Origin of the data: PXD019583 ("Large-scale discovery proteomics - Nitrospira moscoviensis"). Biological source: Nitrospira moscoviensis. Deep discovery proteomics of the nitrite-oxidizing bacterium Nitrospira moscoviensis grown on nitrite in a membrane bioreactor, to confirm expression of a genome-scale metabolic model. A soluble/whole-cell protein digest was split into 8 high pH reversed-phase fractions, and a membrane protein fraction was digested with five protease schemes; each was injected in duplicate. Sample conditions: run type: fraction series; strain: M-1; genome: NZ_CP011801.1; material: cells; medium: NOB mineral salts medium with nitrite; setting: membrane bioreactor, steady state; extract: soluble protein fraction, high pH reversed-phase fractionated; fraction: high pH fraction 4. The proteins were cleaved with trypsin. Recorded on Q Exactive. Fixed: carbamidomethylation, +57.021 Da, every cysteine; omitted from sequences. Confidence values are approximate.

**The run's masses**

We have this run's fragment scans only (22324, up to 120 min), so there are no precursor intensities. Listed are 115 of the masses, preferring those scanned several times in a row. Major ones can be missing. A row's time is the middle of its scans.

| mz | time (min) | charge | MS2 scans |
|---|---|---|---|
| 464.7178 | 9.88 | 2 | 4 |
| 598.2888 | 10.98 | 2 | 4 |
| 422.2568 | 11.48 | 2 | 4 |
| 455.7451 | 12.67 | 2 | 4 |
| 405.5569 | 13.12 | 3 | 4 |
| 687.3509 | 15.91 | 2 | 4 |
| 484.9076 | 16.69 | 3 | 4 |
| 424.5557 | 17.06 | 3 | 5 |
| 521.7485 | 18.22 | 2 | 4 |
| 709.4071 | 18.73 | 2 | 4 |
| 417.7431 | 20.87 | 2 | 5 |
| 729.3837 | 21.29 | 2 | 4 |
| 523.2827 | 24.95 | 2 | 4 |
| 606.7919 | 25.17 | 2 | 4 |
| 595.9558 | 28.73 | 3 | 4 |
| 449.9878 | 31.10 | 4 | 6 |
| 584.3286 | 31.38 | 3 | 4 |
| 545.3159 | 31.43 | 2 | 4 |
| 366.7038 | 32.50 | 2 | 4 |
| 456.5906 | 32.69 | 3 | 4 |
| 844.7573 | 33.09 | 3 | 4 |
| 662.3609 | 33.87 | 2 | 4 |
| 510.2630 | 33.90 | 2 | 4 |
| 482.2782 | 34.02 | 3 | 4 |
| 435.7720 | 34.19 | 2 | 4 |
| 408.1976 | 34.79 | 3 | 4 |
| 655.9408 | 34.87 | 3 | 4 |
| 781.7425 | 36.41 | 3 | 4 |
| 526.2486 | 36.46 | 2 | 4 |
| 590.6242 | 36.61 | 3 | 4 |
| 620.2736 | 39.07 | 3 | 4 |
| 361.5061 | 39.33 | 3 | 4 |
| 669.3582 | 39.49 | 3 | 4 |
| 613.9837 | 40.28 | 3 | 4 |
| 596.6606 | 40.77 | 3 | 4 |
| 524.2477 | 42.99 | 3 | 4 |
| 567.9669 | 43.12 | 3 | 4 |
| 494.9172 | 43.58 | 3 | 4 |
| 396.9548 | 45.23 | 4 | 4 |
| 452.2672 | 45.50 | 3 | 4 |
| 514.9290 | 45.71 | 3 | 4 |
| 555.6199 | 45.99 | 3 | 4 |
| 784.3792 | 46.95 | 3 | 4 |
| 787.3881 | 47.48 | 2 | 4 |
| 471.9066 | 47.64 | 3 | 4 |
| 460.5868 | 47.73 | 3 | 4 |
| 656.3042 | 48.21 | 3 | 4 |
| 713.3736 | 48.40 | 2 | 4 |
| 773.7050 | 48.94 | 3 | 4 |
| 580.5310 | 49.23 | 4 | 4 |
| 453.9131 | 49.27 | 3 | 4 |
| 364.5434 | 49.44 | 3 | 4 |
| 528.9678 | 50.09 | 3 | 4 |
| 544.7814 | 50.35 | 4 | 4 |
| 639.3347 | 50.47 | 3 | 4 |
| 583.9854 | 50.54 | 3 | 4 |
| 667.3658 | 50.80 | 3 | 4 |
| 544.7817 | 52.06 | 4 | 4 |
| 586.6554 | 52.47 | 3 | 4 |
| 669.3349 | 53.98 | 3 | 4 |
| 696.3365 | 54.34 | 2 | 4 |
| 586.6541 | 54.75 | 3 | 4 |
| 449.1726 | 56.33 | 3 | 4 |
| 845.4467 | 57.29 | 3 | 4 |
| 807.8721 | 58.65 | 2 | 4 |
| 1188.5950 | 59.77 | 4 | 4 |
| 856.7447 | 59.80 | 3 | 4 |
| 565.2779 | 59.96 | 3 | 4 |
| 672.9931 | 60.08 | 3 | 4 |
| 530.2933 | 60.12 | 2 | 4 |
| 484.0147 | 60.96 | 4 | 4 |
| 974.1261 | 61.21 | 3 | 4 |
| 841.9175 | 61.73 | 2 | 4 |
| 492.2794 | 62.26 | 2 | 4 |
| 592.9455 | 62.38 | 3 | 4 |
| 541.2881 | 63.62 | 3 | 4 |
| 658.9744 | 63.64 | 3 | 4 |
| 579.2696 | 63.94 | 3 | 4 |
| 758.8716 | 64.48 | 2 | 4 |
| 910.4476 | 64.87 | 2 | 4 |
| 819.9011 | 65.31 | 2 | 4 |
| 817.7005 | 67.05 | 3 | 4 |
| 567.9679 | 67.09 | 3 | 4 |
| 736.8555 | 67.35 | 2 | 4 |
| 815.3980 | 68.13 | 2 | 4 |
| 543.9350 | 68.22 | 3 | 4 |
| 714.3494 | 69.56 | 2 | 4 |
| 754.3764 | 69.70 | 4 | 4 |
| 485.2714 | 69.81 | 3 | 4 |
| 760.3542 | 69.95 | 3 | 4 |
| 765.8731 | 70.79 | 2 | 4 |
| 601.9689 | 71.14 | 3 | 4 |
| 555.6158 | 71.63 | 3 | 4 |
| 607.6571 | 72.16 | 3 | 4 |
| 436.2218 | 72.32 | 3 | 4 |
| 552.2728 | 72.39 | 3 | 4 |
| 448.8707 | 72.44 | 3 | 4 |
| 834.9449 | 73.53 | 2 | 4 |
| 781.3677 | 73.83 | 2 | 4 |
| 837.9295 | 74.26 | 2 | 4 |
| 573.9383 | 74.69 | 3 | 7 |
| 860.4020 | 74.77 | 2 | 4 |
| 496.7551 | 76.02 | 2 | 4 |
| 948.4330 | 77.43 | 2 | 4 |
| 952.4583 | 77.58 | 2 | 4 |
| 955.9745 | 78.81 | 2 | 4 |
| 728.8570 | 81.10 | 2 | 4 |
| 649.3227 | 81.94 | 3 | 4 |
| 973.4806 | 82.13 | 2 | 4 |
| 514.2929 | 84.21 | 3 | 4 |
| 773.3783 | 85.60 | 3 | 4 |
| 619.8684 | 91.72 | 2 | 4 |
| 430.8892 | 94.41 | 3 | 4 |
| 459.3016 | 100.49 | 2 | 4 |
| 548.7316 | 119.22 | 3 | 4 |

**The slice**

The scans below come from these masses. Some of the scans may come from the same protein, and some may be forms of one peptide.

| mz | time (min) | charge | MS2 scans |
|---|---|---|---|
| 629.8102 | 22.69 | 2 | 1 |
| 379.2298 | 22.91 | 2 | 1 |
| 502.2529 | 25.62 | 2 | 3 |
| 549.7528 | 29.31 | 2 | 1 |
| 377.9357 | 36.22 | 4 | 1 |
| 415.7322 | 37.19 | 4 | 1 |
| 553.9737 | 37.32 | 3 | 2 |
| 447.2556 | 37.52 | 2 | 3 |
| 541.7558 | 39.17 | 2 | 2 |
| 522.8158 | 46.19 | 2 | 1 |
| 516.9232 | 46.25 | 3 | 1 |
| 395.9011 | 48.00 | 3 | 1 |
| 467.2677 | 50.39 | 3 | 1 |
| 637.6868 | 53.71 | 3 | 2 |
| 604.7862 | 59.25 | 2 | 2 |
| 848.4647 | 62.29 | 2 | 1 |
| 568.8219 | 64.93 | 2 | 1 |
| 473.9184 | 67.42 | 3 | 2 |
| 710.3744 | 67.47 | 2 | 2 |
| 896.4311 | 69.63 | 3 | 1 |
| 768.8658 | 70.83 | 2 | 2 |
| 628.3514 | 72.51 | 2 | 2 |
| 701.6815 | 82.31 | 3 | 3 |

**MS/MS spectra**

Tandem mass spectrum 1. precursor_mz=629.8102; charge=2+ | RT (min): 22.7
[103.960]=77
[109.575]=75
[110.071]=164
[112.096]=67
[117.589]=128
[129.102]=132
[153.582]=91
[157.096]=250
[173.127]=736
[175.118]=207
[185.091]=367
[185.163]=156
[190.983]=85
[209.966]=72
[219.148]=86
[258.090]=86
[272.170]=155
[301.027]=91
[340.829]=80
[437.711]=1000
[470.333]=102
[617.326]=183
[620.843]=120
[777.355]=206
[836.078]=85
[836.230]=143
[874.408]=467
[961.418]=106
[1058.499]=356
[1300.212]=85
Sequences that fit: {"TVPSPCAAQATR": "90%"}
Source protein: Uncharacterized protein (NITMOv2_0519, A0A0K2G7Q4)
Fragment matches:
| m/z | ion |
|---|---|
| 175.118 | y1 |
| 617.326 | y6 |
| 777.355 | y7 |
| 874.408 | y8 |
| 437.711 | y8(2+) |
| 1058.499 | y10 |
| 173.127 | a2 |
| 157.096 | PS-CO internal |
| 185.091 | PS internal |
| 258.090 | PC internal |

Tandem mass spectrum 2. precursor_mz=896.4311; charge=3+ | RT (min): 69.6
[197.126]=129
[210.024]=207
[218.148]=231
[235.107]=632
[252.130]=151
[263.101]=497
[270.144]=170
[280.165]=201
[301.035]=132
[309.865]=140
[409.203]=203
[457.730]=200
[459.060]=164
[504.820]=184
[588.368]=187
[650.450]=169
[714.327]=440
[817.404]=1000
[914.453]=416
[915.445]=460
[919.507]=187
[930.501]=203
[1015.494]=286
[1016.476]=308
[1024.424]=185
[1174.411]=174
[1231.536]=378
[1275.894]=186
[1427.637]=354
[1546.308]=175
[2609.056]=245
Sequences that fit: unassigned

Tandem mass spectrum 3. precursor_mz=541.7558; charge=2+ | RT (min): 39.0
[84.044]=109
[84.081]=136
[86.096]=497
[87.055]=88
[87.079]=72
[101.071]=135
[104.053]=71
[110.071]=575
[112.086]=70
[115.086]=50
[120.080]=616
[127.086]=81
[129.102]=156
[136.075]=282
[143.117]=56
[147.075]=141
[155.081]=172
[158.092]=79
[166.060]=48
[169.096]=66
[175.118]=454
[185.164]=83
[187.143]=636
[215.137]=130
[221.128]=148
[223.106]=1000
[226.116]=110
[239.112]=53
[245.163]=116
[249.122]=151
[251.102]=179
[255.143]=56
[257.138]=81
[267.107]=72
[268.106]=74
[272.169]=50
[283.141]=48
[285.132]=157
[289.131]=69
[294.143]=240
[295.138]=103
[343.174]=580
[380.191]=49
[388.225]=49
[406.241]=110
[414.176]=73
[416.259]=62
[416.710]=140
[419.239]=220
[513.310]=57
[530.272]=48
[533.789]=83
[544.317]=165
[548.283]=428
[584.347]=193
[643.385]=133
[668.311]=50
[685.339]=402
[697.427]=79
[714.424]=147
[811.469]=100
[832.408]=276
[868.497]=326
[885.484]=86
Sequences that fit: {"SYFHEIMR": "99%"}
Source protein: Sigma54 dependent transcriptional regulator (NITMOv2_4539, A0A0K2GIZ2)
Fragment matches:
| m/z | ion |
|---|---|
| 175.118 | y1 |
| 419.239 | y3 |
| 548.283 | y4 |
| 685.339 | y5 |
| 343.174 | y5(2+) |
| 832.408 | y6 |
| 416.710 | y6(2+) |
| 251.102 | b2 |
| 158.092 | y1-NH3 |
| 289.131 | y2-NH3 |
| 530.272 | y4-H2O |
| 668.311 | y5-NH3 |
| 223.106 | a2 |
| 239.112 | HE-CO internal |
| 257.138 | FH-CO internal |
| 267.107 | HE internal |
| 285.132 | FH internal |
| 380.191 | HEI internal |
| 414.176 | FHE internal |
| 84.044 | imm E-H2O |
| 86.096 | imm L/I |
| 104.053 | imm M |
| 110.071 | imm H |
| 112.086 | imm R-NH3 |
| 120.080 | imm F |
| 136.075 | imm Y |

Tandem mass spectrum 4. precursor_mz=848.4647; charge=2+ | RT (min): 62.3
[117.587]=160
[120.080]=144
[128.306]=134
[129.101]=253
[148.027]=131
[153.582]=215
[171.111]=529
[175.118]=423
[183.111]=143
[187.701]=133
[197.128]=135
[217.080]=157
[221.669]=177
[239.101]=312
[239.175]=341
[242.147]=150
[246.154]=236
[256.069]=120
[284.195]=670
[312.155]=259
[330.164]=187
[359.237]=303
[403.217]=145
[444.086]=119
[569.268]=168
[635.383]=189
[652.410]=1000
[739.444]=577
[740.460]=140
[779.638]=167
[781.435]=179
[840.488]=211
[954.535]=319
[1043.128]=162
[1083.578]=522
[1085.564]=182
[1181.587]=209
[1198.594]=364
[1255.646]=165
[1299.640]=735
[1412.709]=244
Sequences that fit: {"VAILTDENTSPPVLAR": "99%"}
Source protein: Precorrin-6Y C(5,15)-methyltransferase (Decarboxylating) (cobL, A0A0K2GAP8)
Fragment matches:
| m/z | ion |
|---|---|
| 175.118 | y1 |
| 246.154 | y2 |
| 359.237 | y3 |
| 652.410 | y6 |
| 739.444 | y7 |
| 840.488 | y8 |
| 954.535 | y9 |
| 1083.578 | y10 |
| 1198.594 | y11 |
| 1299.640 | y12 |
| 1412.709 | y13 |
| 171.111 | b2 |
| 284.195 | b3 |
| 635.383 | y6-NH3 |
| 1181.587 | y11-NH3 |
| 197.128 | PV internal |
| 217.080 | TD internal |
| 312.155 | LTD-H2O internal |
| 330.164 | LTD internal |

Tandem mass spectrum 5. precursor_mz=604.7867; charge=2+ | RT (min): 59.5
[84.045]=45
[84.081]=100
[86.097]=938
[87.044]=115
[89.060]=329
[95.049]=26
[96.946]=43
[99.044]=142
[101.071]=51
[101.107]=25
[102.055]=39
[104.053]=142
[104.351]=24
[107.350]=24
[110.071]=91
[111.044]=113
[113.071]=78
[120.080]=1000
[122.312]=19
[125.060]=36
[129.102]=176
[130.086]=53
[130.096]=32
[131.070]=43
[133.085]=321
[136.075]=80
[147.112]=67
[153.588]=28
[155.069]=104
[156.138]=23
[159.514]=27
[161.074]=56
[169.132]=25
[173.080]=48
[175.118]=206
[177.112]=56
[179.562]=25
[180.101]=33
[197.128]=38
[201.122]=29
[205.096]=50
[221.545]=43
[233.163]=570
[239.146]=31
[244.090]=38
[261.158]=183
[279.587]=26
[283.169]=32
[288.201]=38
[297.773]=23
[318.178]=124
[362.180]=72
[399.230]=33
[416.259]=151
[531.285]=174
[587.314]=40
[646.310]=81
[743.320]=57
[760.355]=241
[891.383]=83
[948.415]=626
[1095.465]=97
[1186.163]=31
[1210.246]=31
Sequences that fit: {"LFGMNDDQIR": "99%"}
Source protein: Putative Heavy metal efflux system, membrane fusion protein (NITMOv2_2615, A0A0K2GDK0)
Fragment matches:
| m/z | ion |
|---|---|
| 175.118 | y1 |
| 288.201 | y2 |
| 416.259 | y3 |
| 531.285 | y4 |
| 646.310 | y5 |
| 760.355 | y6 |
| 948.415 | y8 |
| 261.158 | b2 |
| 318.178 | b3 |
| 399.230 | y3-NH3 |
| 743.320 | y6-NH3 |
| 233.163 | a2 |
| 205.096 | FG internal |
| 244.090 | DQ internal |
| 84.045 | imm Q-NH3 |
| 86.097 | imm L/I |
| 101.071 | imm Q |
| 104.053 | imm M |
| 120.080 | imm F |

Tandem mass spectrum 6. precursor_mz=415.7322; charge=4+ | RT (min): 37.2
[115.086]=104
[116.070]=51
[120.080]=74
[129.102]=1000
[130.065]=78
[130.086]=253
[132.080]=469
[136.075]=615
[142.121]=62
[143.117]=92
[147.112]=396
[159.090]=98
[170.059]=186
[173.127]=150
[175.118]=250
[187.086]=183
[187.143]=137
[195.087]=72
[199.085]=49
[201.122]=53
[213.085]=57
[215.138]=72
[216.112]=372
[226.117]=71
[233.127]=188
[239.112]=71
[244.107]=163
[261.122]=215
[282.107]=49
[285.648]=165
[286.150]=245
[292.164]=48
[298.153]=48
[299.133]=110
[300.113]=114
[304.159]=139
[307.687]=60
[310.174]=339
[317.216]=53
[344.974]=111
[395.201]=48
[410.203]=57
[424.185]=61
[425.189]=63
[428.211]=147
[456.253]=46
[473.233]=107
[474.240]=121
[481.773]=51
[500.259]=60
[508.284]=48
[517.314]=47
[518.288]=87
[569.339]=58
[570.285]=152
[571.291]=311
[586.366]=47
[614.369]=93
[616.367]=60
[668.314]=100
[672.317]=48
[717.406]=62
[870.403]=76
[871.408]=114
Sequences that fit: {"LRDALKPQGYTLER": "90%"}
Source protein: Response regulatory domain-containing protein (NITMOv2_0945, A0A0K2G929)
Fragment matches:
| m/z | ion |
|---|---|
| 175.118 | y1 |
| 304.159 | y2 |
| 518.288 | y4 |
| 456.253 | b4 |
| 569.339 | b5 |
| 286.150 | y2-H2O |
| 473.233 | y8-H2O(2+) |
| 481.773 | b9-NH3(2+) |
| 136.075 | imm Y |

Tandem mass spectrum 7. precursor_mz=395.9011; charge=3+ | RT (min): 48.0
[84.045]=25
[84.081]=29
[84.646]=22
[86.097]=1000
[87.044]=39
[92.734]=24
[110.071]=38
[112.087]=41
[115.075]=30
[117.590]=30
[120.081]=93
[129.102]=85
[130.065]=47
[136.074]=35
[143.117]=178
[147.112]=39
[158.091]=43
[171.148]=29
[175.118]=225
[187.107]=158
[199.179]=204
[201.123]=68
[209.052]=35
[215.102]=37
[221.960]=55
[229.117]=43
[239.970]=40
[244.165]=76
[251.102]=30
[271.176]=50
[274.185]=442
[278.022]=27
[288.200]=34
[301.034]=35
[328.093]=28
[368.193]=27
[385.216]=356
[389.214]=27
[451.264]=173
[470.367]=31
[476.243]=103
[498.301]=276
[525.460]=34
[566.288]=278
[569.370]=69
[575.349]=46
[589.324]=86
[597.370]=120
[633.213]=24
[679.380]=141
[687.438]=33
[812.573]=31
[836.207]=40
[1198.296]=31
Sequences that fit: {"RIDLVISDVR": "99%"}
Source protein: Sigma54 dependent transcriptional regulator (NITMOv2_4539, A0A0K2GIZ2)
Fragment matches:
| m/z | ion |
|---|---|
| 175.118 | y1 |
| 274.185 | y2 |
| 389.214 | y3 |
| 476.243 | y4 |
| 589.324 | y5 |
| 385.216 | b3 |
| 498.301 | b4 |
| 597.370 | b5 |
| 158.091 | y1-NH3 |
| 368.193 | b3-NH3 |
| 569.370 | a5 |
| 187.107 | DV-CO internal |
| 201.123 | IS internal |
| 215.102 | DV internal |
| 229.117 | ID internal |
| 86.097 | imm L/I |
| 112.087 | imm R-NH3 |

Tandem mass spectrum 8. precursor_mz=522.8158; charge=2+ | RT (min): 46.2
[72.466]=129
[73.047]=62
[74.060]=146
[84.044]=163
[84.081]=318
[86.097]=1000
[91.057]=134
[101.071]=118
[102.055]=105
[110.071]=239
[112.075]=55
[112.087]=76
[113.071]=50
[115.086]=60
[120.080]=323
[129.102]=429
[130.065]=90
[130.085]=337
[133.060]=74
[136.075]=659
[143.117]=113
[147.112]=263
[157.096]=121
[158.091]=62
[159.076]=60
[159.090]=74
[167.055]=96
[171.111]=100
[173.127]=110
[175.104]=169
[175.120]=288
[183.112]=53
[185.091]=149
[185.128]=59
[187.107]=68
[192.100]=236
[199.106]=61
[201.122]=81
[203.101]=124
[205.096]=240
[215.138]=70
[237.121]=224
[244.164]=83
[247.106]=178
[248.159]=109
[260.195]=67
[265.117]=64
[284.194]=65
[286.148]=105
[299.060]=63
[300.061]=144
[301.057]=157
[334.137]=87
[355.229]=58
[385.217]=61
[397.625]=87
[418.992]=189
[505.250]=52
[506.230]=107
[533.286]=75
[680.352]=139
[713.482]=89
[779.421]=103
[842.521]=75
Sequences that fit: {"TTEALVAVIK": "90%"}
Source protein: Ribosomal RNA small subunit methyltransferase H (mraW, A0A0K2G7Z3)
Fragment matches:
| m/z | ion |
|---|---|
| 147.112 | y1 |
| 260.195 | y2 |
| 713.482 | y7 |
| 842.521 | y8 |
| 203.101 | b2 |
| 129.102 | y1-H2O |
| 130.085 | y1-NH3 |
| 185.091 | b2-H2O |
| 74.060 | a1 |
| 175.104 | a2 |
| 284.194 | ALV internal |
| 355.229 | ALVA internal |
| 84.044 | imm E-H2O |
| 84.081 | imm K-NH3 |
| 86.097 | imm L/I |
| 102.055 | imm E |

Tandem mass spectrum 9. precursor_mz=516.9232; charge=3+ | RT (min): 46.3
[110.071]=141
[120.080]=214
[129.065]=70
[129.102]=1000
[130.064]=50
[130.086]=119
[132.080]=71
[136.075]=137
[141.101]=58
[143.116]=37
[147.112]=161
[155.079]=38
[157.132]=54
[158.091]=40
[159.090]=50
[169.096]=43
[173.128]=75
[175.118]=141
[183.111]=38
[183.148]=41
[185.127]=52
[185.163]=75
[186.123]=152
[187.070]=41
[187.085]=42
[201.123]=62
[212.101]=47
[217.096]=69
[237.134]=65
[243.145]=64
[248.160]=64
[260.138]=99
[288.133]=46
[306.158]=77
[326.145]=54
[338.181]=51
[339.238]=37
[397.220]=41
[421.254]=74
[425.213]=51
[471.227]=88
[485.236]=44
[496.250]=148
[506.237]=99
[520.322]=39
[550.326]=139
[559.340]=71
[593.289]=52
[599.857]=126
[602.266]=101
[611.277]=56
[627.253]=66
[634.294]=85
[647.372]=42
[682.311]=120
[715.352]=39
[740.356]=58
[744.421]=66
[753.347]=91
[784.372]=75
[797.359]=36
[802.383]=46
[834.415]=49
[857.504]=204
Sequences that fit: {"RQGEMLSLQAEMR": "90%"}
Source protein: Putative Heavy metal efflux system, membrane fusion protein (NITMOv2_2615, A0A0K2GDK0)
Fragment matches:
| m/z | ion |
|---|---|
| 175.118 | y1 |
| 306.158 | y2 |
| 506.237 | y4 |
| 634.294 | y5 |
| 834.415 | y7 |
| 471.227 | b4 |
| 602.266 | b5 |
| 715.352 | b6 |
| 802.383 | b7 |
| 158.091 | y1-NH3 |
| 784.372 | b7-H2O |

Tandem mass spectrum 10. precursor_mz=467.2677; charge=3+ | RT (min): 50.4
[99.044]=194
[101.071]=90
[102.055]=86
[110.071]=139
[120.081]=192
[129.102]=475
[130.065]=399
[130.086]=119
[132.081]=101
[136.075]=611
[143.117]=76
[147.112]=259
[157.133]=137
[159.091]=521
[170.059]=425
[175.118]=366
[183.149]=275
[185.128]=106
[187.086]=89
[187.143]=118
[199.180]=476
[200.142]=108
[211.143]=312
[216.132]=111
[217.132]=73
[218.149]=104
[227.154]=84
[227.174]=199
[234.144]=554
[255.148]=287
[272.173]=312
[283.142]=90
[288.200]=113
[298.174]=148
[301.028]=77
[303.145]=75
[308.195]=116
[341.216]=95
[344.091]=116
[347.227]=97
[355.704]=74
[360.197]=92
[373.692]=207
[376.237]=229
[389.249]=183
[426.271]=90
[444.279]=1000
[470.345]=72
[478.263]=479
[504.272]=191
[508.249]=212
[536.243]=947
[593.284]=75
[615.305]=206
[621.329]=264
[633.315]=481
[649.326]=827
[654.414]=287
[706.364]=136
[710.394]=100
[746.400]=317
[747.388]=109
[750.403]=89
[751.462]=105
Sequences that fit: {"YRSELPPIPLSK": "99%"}
Source protein: Uncharacterized protein (NITMOv2_0519, A0A0K2G7Q4)
Fragment matches:
| m/z | ion |
|---|---|
| 147.112 | y1 |
| 234.144 | y2 |
| 347.227 | y3 |
| 444.279 | y4 |
| 654.414 | y6 |
| 751.462 | y7 |
| 376.237 | y7(2+) |
| 536.243 | b4 |
| 649.326 | b5 |
| 373.692 | b6(2+) |
| 129.102 | y1-H2O |
| 130.086 | y1-NH3 |
| 216.132 | y2-H2O |
| 426.271 | y4-H2O |
| 303.145 | b2-NH3 |
| 508.249 | a4 |
| 621.329 | a5 |
| 298.174 | PLS internal |
| 308.195 | LPP internal |
| 102.055 | imm E |
| 136.075 | imm Y |
Probable co-eluting peptide: WLEDTLR (2+), giving y1 175.118, y2 288.200, y3 389.249, y4 504.272, y5 633.315, y6 746.400

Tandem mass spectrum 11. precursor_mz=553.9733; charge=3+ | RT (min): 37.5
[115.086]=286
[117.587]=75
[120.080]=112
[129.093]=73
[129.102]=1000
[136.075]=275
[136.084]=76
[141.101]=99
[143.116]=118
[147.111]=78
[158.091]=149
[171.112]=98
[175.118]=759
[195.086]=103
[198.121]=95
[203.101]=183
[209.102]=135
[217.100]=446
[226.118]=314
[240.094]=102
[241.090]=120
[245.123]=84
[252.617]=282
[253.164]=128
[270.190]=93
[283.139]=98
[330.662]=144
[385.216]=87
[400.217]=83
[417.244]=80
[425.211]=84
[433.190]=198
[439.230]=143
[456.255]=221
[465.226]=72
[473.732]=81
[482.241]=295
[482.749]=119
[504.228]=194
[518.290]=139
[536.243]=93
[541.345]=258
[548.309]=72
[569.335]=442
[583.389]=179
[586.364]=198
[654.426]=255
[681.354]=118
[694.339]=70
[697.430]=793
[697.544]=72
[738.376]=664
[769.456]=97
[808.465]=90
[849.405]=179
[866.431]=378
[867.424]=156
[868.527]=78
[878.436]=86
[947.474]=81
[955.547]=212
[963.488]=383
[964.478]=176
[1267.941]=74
The same neutral mass as scan 6, at another charge and at about the same time. Shared peaks include scan 6's b4, b5, y1 and y4.
Sequences that fit: {"LRDALKPQGYTLER": "99%"}
Source protein: Response regulatory domain-containing protein (NITMOv2_0945, A0A0K2G929)
Fragment matches:
| m/z | ion |
|---|---|
| 175.118 | y1 |
| 417.244 | y3 |
| 518.290 | y4 |
| 681.354 | y5 |
| 738.376 | y6 |
| 866.431 | y7 |
| 963.488 | y8 |
| 482.241 | y8(2+) |
| 270.190 | b2 |
| 385.216 | b3 |
| 456.255 | b4 |
| 569.335 | b5 |
| 697.430 | b6 |
| 158.091 | y1-NH3 |
| 400.217 | y3-NH3 |
| 849.405 | y7-NH3 |
| 425.211 | y7-NH3(2+) |
| 473.732 | y8-NH3(2+) |
| 253.164 | b2-NH3 |
| 439.230 | b4-NH3 |
| 541.345 | a5 |
| 198.121 | PQ-CO internal |
| 226.118 | PQ internal |
| 283.139 | PQG internal |
| 136.075 | imm Y |
Probable co-eluting peptide: HASHAVGAGSADGHSVDAPVLVR (4+), giving b2 209.102, b4 433.190, b5 504.228, y5 583.389, y6 654.426, y7 769.456, y9 955.547

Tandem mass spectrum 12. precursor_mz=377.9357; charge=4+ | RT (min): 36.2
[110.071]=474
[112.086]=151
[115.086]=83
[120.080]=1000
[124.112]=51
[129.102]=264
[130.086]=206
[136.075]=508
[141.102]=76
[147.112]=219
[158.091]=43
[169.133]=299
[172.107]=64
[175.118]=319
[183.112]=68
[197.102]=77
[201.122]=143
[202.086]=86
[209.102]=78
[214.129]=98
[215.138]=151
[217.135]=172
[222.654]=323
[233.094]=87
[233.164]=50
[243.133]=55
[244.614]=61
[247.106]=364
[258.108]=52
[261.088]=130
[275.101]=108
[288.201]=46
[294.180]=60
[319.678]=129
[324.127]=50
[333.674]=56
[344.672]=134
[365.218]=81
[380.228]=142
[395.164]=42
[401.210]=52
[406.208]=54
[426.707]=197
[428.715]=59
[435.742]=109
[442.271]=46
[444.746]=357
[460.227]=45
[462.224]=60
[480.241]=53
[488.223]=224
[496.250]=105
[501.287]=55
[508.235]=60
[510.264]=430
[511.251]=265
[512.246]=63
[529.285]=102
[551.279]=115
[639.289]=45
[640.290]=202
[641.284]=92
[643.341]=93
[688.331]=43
Sequences that fit: {"EYGRFPAHADAFK": "99%"}
Source protein: Uncharacterized protein (NITMOv2_0519, A0A0K2G7Q4)
Fragment matches:
| m/z | ion |
|---|---|
| 147.112 | y1 |
| 294.180 | y2 |
| 365.218 | y3 |
| 183.112 | y3(2+) |
| 480.241 | y4 |
| 551.279 | y5 |
| 688.331 | y6 |
| 344.672 | y6(2+) |
| 428.715 | y8(2+) |
| 406.208 | y11(3+) |
| 129.102 | y1-H2O |
| 130.086 | y1-NH3 |
| 275.101 | b2-H2O |
| 488.223 | b4-H2O |
| 244.614 | b4-H2O(2+) |
| 258.108 | ADA internal |
| 324.127 | HAD internal |
| 395.164 | AHAD internal |
| 110.071 | imm H |
| 112.086 | imm R-NH3 |
| 120.080 | imm F |
| 136.075 | imm Y |

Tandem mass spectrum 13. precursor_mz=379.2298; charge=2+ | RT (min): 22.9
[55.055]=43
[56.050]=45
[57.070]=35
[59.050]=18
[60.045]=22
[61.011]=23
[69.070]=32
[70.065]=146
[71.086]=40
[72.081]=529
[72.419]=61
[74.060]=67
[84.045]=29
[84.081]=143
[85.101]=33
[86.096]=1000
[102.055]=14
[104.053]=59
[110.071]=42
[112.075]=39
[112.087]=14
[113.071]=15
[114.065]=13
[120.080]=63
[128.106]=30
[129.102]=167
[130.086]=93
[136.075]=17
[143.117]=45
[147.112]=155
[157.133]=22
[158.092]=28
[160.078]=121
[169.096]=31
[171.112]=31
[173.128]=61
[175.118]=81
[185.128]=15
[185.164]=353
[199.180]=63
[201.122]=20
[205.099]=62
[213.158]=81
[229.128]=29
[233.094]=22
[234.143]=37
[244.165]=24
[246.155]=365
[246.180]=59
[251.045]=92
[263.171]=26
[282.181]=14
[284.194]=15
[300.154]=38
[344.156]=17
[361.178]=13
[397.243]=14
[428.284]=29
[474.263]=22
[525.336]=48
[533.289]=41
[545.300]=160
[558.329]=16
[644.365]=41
Sequences that fit: {"IVALDAR": "99%"}
Source protein: Putative RND efflux system, membrane fusion protein (NITMOv2_0021, A0A0K2G6B4)
Fragment matches:
| m/z | ion |
|---|---|
| 175.118 | y1 |
| 246.155 | y2 |
| 361.178 | y3 |
| 474.263 | y4 |
| 545.300 | y5 |
| 644.365 | y6 |
| 213.158 | b2 |
| 284.194 | b3 |
| 158.092 | y1-NH3 |
| 229.128 | y2-NH3 |
| 344.156 | y3-NH3 |
| 185.164 | a2 |
| 143.117 | VA-CO internal |
| 157.133 | AL-CO internal |
| 171.112 | VA internal |
| 185.128 | AL internal |
| 300.154 | ALD internal |
| 72.081 | imm V |
| 86.096 | imm L/I |
| 112.087 | imm R-NH3 |

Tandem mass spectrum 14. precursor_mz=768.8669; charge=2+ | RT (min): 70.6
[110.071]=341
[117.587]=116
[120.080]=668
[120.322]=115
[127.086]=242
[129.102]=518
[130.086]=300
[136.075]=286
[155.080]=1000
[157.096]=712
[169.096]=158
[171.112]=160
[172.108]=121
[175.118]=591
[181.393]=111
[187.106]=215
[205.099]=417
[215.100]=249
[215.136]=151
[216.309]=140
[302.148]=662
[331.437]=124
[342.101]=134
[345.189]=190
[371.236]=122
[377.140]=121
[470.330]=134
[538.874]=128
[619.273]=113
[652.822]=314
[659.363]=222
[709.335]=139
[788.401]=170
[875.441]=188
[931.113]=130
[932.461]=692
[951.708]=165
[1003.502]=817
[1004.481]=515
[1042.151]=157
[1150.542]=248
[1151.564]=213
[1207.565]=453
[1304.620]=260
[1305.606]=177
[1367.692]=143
Sequences that fit: {"TMPGFAGSEEELLR": "99%"}
Source protein: Putative DNA polymerase IV, family X (N-terminal) (NITMOv2_3557, A0A0K2GGJ0)
Fragment matches:
| m/z | ion |
|---|---|
| 175.118 | y1 |
| 659.363 | y5 |
| 875.441 | y7 |
| 932.461 | y8 |
| 1003.502 | y9 |
| 652.822 | y12(2+) |
| 709.335 | y13-H2O(2+) |
| 205.099 | a2 |
| 302.148 | a3 |
| 120.080 | imm F |

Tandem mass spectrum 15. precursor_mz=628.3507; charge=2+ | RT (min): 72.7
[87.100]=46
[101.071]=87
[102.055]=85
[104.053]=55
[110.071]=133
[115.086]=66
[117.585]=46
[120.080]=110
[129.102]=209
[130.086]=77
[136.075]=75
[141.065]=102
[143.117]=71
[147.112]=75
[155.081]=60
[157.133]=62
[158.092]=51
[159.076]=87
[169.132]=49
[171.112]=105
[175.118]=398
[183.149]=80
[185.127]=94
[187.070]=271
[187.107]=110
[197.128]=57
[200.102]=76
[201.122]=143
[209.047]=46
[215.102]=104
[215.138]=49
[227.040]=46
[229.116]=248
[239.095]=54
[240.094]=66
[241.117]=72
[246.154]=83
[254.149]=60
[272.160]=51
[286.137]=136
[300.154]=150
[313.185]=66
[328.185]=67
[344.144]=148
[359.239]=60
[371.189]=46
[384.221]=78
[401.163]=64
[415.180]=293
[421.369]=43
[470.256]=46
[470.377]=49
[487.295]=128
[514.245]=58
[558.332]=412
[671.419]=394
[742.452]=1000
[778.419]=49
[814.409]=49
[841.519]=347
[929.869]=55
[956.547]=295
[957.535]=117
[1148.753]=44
Sequences that fit: {"ADLDVALAQIAR": "99%"}
Source protein: Putative RND efflux system, membrane fusion protein (NITMOv2_0021, A0A0K2G6B4)
Fragment matches:
| m/z | ion |
|---|---|
| 175.118 | y1 |
| 246.154 | y2 |
| 359.239 | y3 |
| 487.295 | y4 |
| 558.332 | y5 |
| 671.419 | y6 |
| 742.452 | y7 |
| 841.519 | y8 |
| 956.547 | y9 |
| 187.070 | b2 |
| 300.154 | b3 |
| 415.180 | b4 |
| 514.245 | b5 |
| 158.092 | y1-NH3 |
| 159.076 | a2 |
| 272.160 | a3 |
| 143.117 | VA-CO internal |
| 157.133 | AL-CO internal |
| 171.112 | VA internal |
| 185.127 | AL internal |
| 187.107 | DV-CO internal |
| 200.102 | AQ internal |
| 201.122 | DL-CO internal |
| 215.102 | DV internal |
| 229.116 | DL internal |
| 286.137 | DVA internal |
| 313.185 | LAQ internal |
| 328.185 | LDV internal |
| 344.144 | DLD internal |
| 384.221 | ALAQ internal |
| 101.071 | imm Q |

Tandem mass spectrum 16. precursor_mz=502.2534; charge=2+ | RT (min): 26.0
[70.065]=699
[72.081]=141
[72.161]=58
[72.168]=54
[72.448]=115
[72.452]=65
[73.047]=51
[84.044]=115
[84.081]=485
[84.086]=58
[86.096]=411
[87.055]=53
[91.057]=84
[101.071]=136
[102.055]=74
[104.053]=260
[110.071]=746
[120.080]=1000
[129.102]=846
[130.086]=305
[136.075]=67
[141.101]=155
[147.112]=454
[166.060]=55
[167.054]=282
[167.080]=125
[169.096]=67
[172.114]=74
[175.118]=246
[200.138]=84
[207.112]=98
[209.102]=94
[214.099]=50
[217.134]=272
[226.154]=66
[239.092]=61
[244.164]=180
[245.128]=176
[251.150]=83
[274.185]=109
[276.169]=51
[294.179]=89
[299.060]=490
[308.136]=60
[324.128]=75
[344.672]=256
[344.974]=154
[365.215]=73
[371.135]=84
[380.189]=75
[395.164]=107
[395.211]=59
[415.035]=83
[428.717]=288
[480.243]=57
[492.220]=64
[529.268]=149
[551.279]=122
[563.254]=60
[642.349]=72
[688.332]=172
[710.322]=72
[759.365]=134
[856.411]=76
Compared with scan 12, the neutral mass is about 505.22 Da lighter. The peaks in common include scan 12's y1, y2, y3, y4, y5, y6, y6(2+) and y8(2+).
Sequences that fit: {"FPAHADAFK": "90%"}
Source protein: Uncharacterized protein (NITMOv2_0519, A0A0K2G7Q4)
Fragment matches:
| m/z | ion |
|---|---|
| 147.112 | y1 |
| 294.179 | y2 |
| 365.215 | y3 |
| 480.243 | y4 |
| 551.279 | y5 |
| 688.332 | y6 |
| 344.672 | y6(2+) |
| 759.365 | y7 |
| 380.189 | y7(2+) |
| 428.717 | y8(2+) |
| 245.128 | b2 |
| 710.322 | b7 |
| 129.102 | y1-H2O |
| 130.086 | y1-NH3 |
| 276.169 | y2-H2O |
| 217.134 | a2 |
| 141.101 | PA-CO internal |
| 169.096 | PA internal |
| 209.102 | AH internal |
| 324.128 | HAD internal |
| 395.164 | AHAD internal |
| 492.220 | PAHAD internal |
| 563.254 | PAHADA internal |
| 70.065 | imm P |
| 84.081 | imm K-NH3 |
| 110.071 | imm H |
| 120.080 | imm F |

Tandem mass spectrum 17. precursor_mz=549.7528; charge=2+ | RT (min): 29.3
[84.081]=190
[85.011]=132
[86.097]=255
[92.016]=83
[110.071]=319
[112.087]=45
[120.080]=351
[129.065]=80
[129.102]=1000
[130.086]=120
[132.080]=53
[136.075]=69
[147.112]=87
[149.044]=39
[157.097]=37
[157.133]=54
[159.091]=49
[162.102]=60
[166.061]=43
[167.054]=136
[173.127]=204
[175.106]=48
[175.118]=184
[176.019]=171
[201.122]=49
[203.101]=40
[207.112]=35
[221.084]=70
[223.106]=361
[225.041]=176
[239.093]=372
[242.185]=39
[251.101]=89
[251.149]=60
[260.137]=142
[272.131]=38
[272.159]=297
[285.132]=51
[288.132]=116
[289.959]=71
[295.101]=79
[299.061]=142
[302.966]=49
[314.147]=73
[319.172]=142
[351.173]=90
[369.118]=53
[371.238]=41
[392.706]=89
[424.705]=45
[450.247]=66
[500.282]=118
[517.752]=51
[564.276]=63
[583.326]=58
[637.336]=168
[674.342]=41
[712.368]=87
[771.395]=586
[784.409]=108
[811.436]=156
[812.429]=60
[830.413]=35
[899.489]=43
Relative to scan 3, the neutral mass is about 15.99 Da heavier. Shared peaks include scan 3's b2 and y1. Shifted by that mass, divided by the ion's charge: that scan's y4 to 564.276, y5(2+) to 351.173, y6(2+) to 424.705.
Sequences that fit: {"SYFHEIM(ox)R": "98%"}
Source protein: Sigma54 dependent transcriptional regulator (NITMOv2_4539, A0A0K2GIZ2)
Fragment matches:
| m/z | ion |
|---|---|
| 175.118 | y1 |
| 564.276 | y4 |
| 351.173 | y5(2+) |
| 424.705 | y6(2+) |
| 251.101 | b2 |
| 371.238 | y3-CH4SO |
| 500.282 | y4-CH4SO |
| 637.336 | y5-CH4SO |
| 319.172 | y5-CH4SO(2+) |
| 784.409 | y6-CH4SO |
| 392.706 | y6-CH4SO(2+) |
| 223.106 | a2 |
| 517.752 | precursor-CH4SO(2+) |
| 86.097 | imm L/I |
| 110.071 | imm H |
| 112.087 | imm R-NH3 |
| 120.080 | imm F |
| 136.075 | imm Y |

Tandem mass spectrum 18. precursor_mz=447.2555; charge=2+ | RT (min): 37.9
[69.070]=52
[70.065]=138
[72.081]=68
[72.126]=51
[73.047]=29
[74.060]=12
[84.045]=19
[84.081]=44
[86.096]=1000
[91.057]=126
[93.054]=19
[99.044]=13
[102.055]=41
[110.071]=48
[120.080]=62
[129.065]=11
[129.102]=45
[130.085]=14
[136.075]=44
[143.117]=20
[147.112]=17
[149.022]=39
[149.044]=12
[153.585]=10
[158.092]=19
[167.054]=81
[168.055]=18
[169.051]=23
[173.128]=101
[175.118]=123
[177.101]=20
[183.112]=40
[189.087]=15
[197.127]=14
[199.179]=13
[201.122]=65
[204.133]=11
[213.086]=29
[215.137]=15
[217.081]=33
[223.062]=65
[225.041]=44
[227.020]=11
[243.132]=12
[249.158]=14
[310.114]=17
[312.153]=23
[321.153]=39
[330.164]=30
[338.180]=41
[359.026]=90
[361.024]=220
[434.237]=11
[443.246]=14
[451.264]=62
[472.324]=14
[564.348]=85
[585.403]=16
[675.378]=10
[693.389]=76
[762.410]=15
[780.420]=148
Sequences that fit: {"ISEILYR": "99%"}
Source protein: Sigma54 dependent transcriptional regulator (NITMOv2_4539, A0A0K2GIZ2)
Fragment matches:
| m/z | ion |
|---|---|
| 175.118 | y1 |
| 338.180 | y2 |
| 451.264 | y3 |
| 564.348 | y4 |
| 693.389 | y5 |
| 780.420 | y6 |
| 201.122 | b2 |
| 330.164 | b3 |
| 443.246 | b4 |
| 158.092 | y1-NH3 |
| 321.153 | y2-NH3 |
| 434.237 | y3-NH3 |
| 675.378 | y5-H2O |
| 762.410 | y6-H2O |
| 183.112 | b2-H2O |
| 312.153 | b3-H2O |
| 173.128 | a2 |
| 189.087 | SE-CO internal |
| 215.137 | EI-CO internal |
| 217.081 | SE internal |
| 243.132 | EI internal |
| 84.045 | imm E-H2O |
| 86.096 | imm L/I |
| 102.055 | imm E |
| 136.075 | imm Y |

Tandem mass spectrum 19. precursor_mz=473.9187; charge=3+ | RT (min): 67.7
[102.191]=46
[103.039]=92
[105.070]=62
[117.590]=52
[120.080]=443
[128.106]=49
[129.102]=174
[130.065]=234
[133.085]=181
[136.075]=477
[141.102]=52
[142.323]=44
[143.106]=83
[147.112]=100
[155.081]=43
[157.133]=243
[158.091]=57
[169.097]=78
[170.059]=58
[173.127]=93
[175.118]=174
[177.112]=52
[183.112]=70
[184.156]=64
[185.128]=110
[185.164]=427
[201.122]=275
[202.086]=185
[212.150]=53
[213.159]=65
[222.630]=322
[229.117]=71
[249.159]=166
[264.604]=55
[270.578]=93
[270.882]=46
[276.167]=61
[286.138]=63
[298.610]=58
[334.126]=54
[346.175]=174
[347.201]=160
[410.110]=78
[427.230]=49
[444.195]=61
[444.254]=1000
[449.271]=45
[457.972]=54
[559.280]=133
Sequences that fit: {"VTYIGDVLDPATR": "99%"}
Source protein: Putative Heavy metal efflux system, membrane fusion protein (NITMOv2_2615, A0A0K2GDK0)
Fragment matches:
| m/z | ion |
|---|---|
| 175.118 | y1 |
| 276.167 | y2 |
| 347.201 | y3 |
| 444.254 | y4 |
| 222.630 | y4(2+) |
| 559.280 | y5 |
| 201.122 | b2 |
| 158.091 | y1-NH3 |
| 427.230 | y4-NH3 |
| 183.112 | b2-H2O |
| 346.175 | b3-H2O |
| 173.127 | a2 |
| 141.102 | PA-CO internal |
| 169.097 | PA internal |
| 185.164 | VL-CO internal |
| 213.159 | VL internal |
| 229.117 | LD internal |
| 286.138 | IGD internal |
| 136.075 | imm Y |

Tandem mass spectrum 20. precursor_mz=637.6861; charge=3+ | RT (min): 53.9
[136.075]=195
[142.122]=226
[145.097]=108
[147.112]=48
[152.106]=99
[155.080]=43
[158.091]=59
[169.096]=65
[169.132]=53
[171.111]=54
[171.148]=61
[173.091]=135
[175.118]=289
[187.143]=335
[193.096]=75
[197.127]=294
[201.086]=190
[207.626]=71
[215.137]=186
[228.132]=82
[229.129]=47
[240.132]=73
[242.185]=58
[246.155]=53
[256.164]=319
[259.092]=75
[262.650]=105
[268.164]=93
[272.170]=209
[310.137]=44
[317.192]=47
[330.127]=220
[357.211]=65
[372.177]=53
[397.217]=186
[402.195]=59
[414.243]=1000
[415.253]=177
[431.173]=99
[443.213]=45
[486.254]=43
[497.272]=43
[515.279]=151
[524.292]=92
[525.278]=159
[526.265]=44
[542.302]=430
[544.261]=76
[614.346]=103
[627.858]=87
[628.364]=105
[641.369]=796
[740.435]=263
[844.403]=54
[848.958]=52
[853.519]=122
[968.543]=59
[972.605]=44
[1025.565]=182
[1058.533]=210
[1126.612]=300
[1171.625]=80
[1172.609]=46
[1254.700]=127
Sequences that fit: {"LTAEEIKTGDIVVQPAAR": "99%"}
Source protein: Putative Heavy metal efflux system, membrane fusion protein (NITMOv2_2615, A0A0K2GDK0)
Fragment matches:
| m/z | ion |
|---|---|
| 175.118 | y1 |
| 246.155 | y2 |
| 317.192 | y3 |
| 414.243 | y4 |
| 207.626 | y4(2+) |
| 542.302 | y5 |
| 641.369 | y6 |
| 740.435 | y7 |
| 853.519 | y8 |
| 968.543 | y9 |
| 1025.565 | y10 |
| 1126.612 | y11 |
| 1254.700 | y12 |
| 627.858 | y12(2+) |
| 848.958 | y16(2+) |
| 215.137 | b2 |
| 544.261 | b5 |
| 1058.533 | b10 |
| 1171.625 | b11 |
| 158.091 | y1-NH3 |
| 229.129 | y2-NH3 |
| 397.217 | y4-NH3 |
| 525.278 | y5-NH3 |
| 197.127 | b2-H2O |
| 268.164 | b3-H2O |
| 187.143 | a2 |
| 145.097 | TA-CO internal |
| 155.080 | TA-H2O internal |
| 169.096 | PA internal |
| 173.091 | TA internal |
| 201.086 | AE internal |
| 228.132 | VQ internal |
| 240.132 | PAA internal |
| 242.185 | IK internal |
| 259.092 | EE internal |
| 330.127 | AEE internal |
| 372.177 | EEI internal |
| 402.195 | KTGD internal |
| 431.173 | TAEE internal |
| 443.213 | AEEI internal |
| 628.364 | y12(2+) isotope |

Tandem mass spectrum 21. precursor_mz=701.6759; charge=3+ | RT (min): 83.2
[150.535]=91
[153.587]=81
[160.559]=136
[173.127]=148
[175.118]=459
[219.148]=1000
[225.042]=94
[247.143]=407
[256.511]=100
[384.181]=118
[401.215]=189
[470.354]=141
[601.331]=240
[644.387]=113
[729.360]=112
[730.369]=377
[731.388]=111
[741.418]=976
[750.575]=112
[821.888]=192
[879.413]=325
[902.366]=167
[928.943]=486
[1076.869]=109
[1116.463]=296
Sequences that fit: {"FVVN(deam)GERWEEDPLNLER": "40%"}
Source protein: CBM20 domain-containing protein (NITMOv2_3879, A0A0K2GH50), if the peptide is right
Fragment matches:
| m/z | ion |
|---|---|
| 175.118 | y1 |
| 741.418 | y6 |
| 821.888 | y13(2+) |
| 879.413 | y14(2+) |
| 928.943 | y15(2+) |
| 247.143 | b2 |
| 219.148 | a2 |

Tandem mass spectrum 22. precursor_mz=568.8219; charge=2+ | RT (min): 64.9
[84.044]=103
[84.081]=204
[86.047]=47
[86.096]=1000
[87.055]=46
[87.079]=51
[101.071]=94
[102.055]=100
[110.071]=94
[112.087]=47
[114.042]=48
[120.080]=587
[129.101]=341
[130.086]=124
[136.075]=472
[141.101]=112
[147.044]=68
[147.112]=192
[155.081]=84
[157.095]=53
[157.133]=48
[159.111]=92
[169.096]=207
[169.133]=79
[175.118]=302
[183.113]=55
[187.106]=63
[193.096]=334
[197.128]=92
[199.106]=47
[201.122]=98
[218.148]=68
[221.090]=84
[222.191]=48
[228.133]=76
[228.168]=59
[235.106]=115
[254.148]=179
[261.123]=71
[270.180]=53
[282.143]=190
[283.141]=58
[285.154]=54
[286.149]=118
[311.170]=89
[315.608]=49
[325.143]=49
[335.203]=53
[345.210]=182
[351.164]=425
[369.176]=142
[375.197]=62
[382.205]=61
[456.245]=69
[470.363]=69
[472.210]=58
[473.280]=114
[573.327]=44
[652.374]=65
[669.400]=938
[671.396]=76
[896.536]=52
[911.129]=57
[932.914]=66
Sequences that fit: {"(pyro)-QAVSVPVNALR": "98%"}
Source protein: Putative RND efflux system, membrane fusion protein (NITMOv2_0021, A0A0K2G6B4)
Fragment matches:
| m/z | ion |
|---|---|
| 175.118 | y1 |
| 473.280 | y4 |
| 669.400 | y6 |
| 335.203 | y6(2+) |
| 282.143 | b3 |
| 369.176 | b4 |
| 652.374 | y6-NH3 |
| 351.164 | b4-H2O |
| 84.044 | a1 |
| 155.081 | a2 |
| 254.148 | a3 |
| 285.154 | VNA internal |
| 311.170 | PVN internal |
| 382.205 | PVNA internal |
| 86.096 | imm L/I |
| 87.055 | imm N |
| 101.071 | imm Q |
| 112.087 | imm R-NH3 |

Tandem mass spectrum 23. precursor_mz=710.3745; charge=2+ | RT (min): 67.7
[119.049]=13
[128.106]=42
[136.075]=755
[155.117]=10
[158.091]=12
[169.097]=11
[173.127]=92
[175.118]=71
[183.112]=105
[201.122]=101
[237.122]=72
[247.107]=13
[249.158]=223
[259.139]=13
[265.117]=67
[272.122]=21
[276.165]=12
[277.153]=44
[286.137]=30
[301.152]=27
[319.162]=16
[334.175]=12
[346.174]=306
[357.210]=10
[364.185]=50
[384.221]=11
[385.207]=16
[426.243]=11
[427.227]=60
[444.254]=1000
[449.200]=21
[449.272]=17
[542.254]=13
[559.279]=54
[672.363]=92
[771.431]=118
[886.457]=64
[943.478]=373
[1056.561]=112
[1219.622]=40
The same neutral mass as scan 19, in a different charge state and at about the same time. Shared peaks include that scan's b2, y1, y2, y4 and y5.
Sequences that fit: {"VTYIGDVLDPATR": "99%"}
Source protein: Putative Heavy metal efflux system, membrane fusion protein (NITMOv2_2615, A0A0K2GDK0)
Fragment matches:
| m/z | ion |
|---|---|
| 175.118 | y1 |
| 276.165 | y2 |
| 444.254 | y4 |
| 559.279 | y5 |
| 672.363 | y6 |
| 771.431 | y7 |
| 886.457 | y8 |
| 943.478 | y9 |
| 1056.561 | y10 |
| 1219.622 | y11 |
| 201.122 | b2 |
| 364.185 | b3 |
| 158.091 | y1-NH3 |
| 259.139 | y2-NH3 |
| 426.243 | y4-H2O |
| 427.227 | y4-NH3 |
| 542.254 | y5-NH3 |
| 183.112 | b2-H2O |
| 346.174 | b3-H2O |
| 173.127 | a2 |
| 169.097 | PA internal |
| 237.122 | TY-CO internal |
| 247.107 | TY-H2O internal |
| 249.158 | YI-CO internal |
| 265.117 | TY internal |
| 272.122 | GDV internal |
| 277.153 | YI internal |
| 286.137 | IGD internal |
| 334.175 | YIG internal |
| 385.207 | IGDV internal |
| 449.200 | YIGD internal |
| 136.075 | imm Y |

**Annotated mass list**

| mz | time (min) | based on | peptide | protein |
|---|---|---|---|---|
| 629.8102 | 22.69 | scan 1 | TVPSPCAAQATR | Uncharacterized protein (A0A0K2G7Q4) |
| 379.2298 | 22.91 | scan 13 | IVALDAR | Putative RND efflux system, membrane fusion protein (A0A0K2G6B4) |
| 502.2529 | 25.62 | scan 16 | FPAHADAFK | Uncharacterized protein (A0A0K2G7Q4) |
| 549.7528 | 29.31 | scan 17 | SYFHEIM(ox)R | Sigma54 dependent transcriptional regulator (A0A0K2GIZ2) |
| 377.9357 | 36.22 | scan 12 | EYGRFPAHADAFK | Uncharacterized protein (A0A0K2G7Q4) |
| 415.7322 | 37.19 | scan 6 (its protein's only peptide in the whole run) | LRDALKPQGYTLER | Response regulatory domain-containing protein (A0A0K2G929) (rests on one peptide) |
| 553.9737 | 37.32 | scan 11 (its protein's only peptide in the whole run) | LRDALKPQGYTLER | Response regulatory domain-containing protein (A0A0K2G929) (rests on one peptide) |
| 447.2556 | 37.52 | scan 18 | ISEILYR | Sigma54 dependent transcriptional regulator (A0A0K2GIZ2) |
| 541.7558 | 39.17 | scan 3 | SYFHEIMR | Sigma54 dependent transcriptional regulator (A0A0K2GIZ2) |
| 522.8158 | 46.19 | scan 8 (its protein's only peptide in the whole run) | TTEALVAVIK | mraW (rests on one peptide) |
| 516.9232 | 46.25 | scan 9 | RQGEMLSLQAEMR | Putative Heavy metal efflux system, membrane fusion protein (A0A0K2GDK0) |
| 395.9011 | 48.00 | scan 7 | RIDLVISDVR | Sigma54 dependent transcriptional regulator (A0A0K2GIZ2) |
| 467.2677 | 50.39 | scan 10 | YRSELPPIPLSK | Uncharacterized protein (A0A0K2G7Q4) |
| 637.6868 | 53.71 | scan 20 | LTAEEIKTGDIVVQPAAR | Putative Heavy metal efflux system, membrane fusion protein (A0A0K2GDK0) |
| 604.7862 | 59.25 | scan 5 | LFGMNDDQIR | Putative Heavy metal efflux system, membrane fusion protein (A0A0K2GDK0) |
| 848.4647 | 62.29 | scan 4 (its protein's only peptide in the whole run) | VAILTDENTSPPVLAR | cobL (rests on one peptide) |
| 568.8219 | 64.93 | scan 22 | (pyro)-QAVSVPVNALR | Putative RND efflux system, membrane fusion protein (A0A0K2G6B4) |
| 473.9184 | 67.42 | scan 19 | VTYIGDVLDPATR | Putative Heavy metal efflux system, membrane fusion protein (A0A0K2GDK0) |
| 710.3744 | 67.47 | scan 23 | VTYIGDVLDPATR | Putative Heavy metal efflux system, membrane fusion protein (A0A0K2GDK0) |
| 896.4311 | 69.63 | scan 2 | unlabelled | - |
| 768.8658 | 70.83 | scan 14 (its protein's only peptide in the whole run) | TMPGFAGSEEELLR | Putative DNA polymerase IV, family X (N-terminal) (A0A0K2GGJ0) (rests on one peptide) |
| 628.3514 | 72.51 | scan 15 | ADLDVALAQIAR | Putative RND efflux system, membrane fusion protein (A0A0K2G6B4) |
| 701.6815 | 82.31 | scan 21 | FVVN(deam)GERWEEDPLNLER (only a guess) | CBM20 domain-containing protein (A0A0K2GH50), if the peptide is right |

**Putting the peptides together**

- Scans 1, 10, 12 and 16: 4 peptides of Uncharacterized protein (NITMOv2_0519, A0A0K2G7Q4). These scans cover residues 42-53, 97-108 and 373-385 of its 438 residues.
- Scans 3, 7, 17 and 18: 3 peptides of Sigma54 dependent transcriptional regulator (NITMOv2_4539, A0A0K2GIZ2). These scans cover residues 59-68, 133-139 and 456-463 of its 472 residues.
- Scans 5, 9, 19, 20 and 23: 4 peptides of Putative Heavy metal efflux system, membrane fusion protein (NITMOv2_2615, A0A0K2GDK0). These scans cover residues 90-107, 204-216, 224-233 and 327-339 of its 442 residues.
- Scans 13, 15 and 22: 3 peptides of Putative RND efflux system, membrane fusion protein (NITMOv2_0021, A0A0K2G6B4). These scans cover residues 149-160, 240-246 and 284-294 of its 375 residues.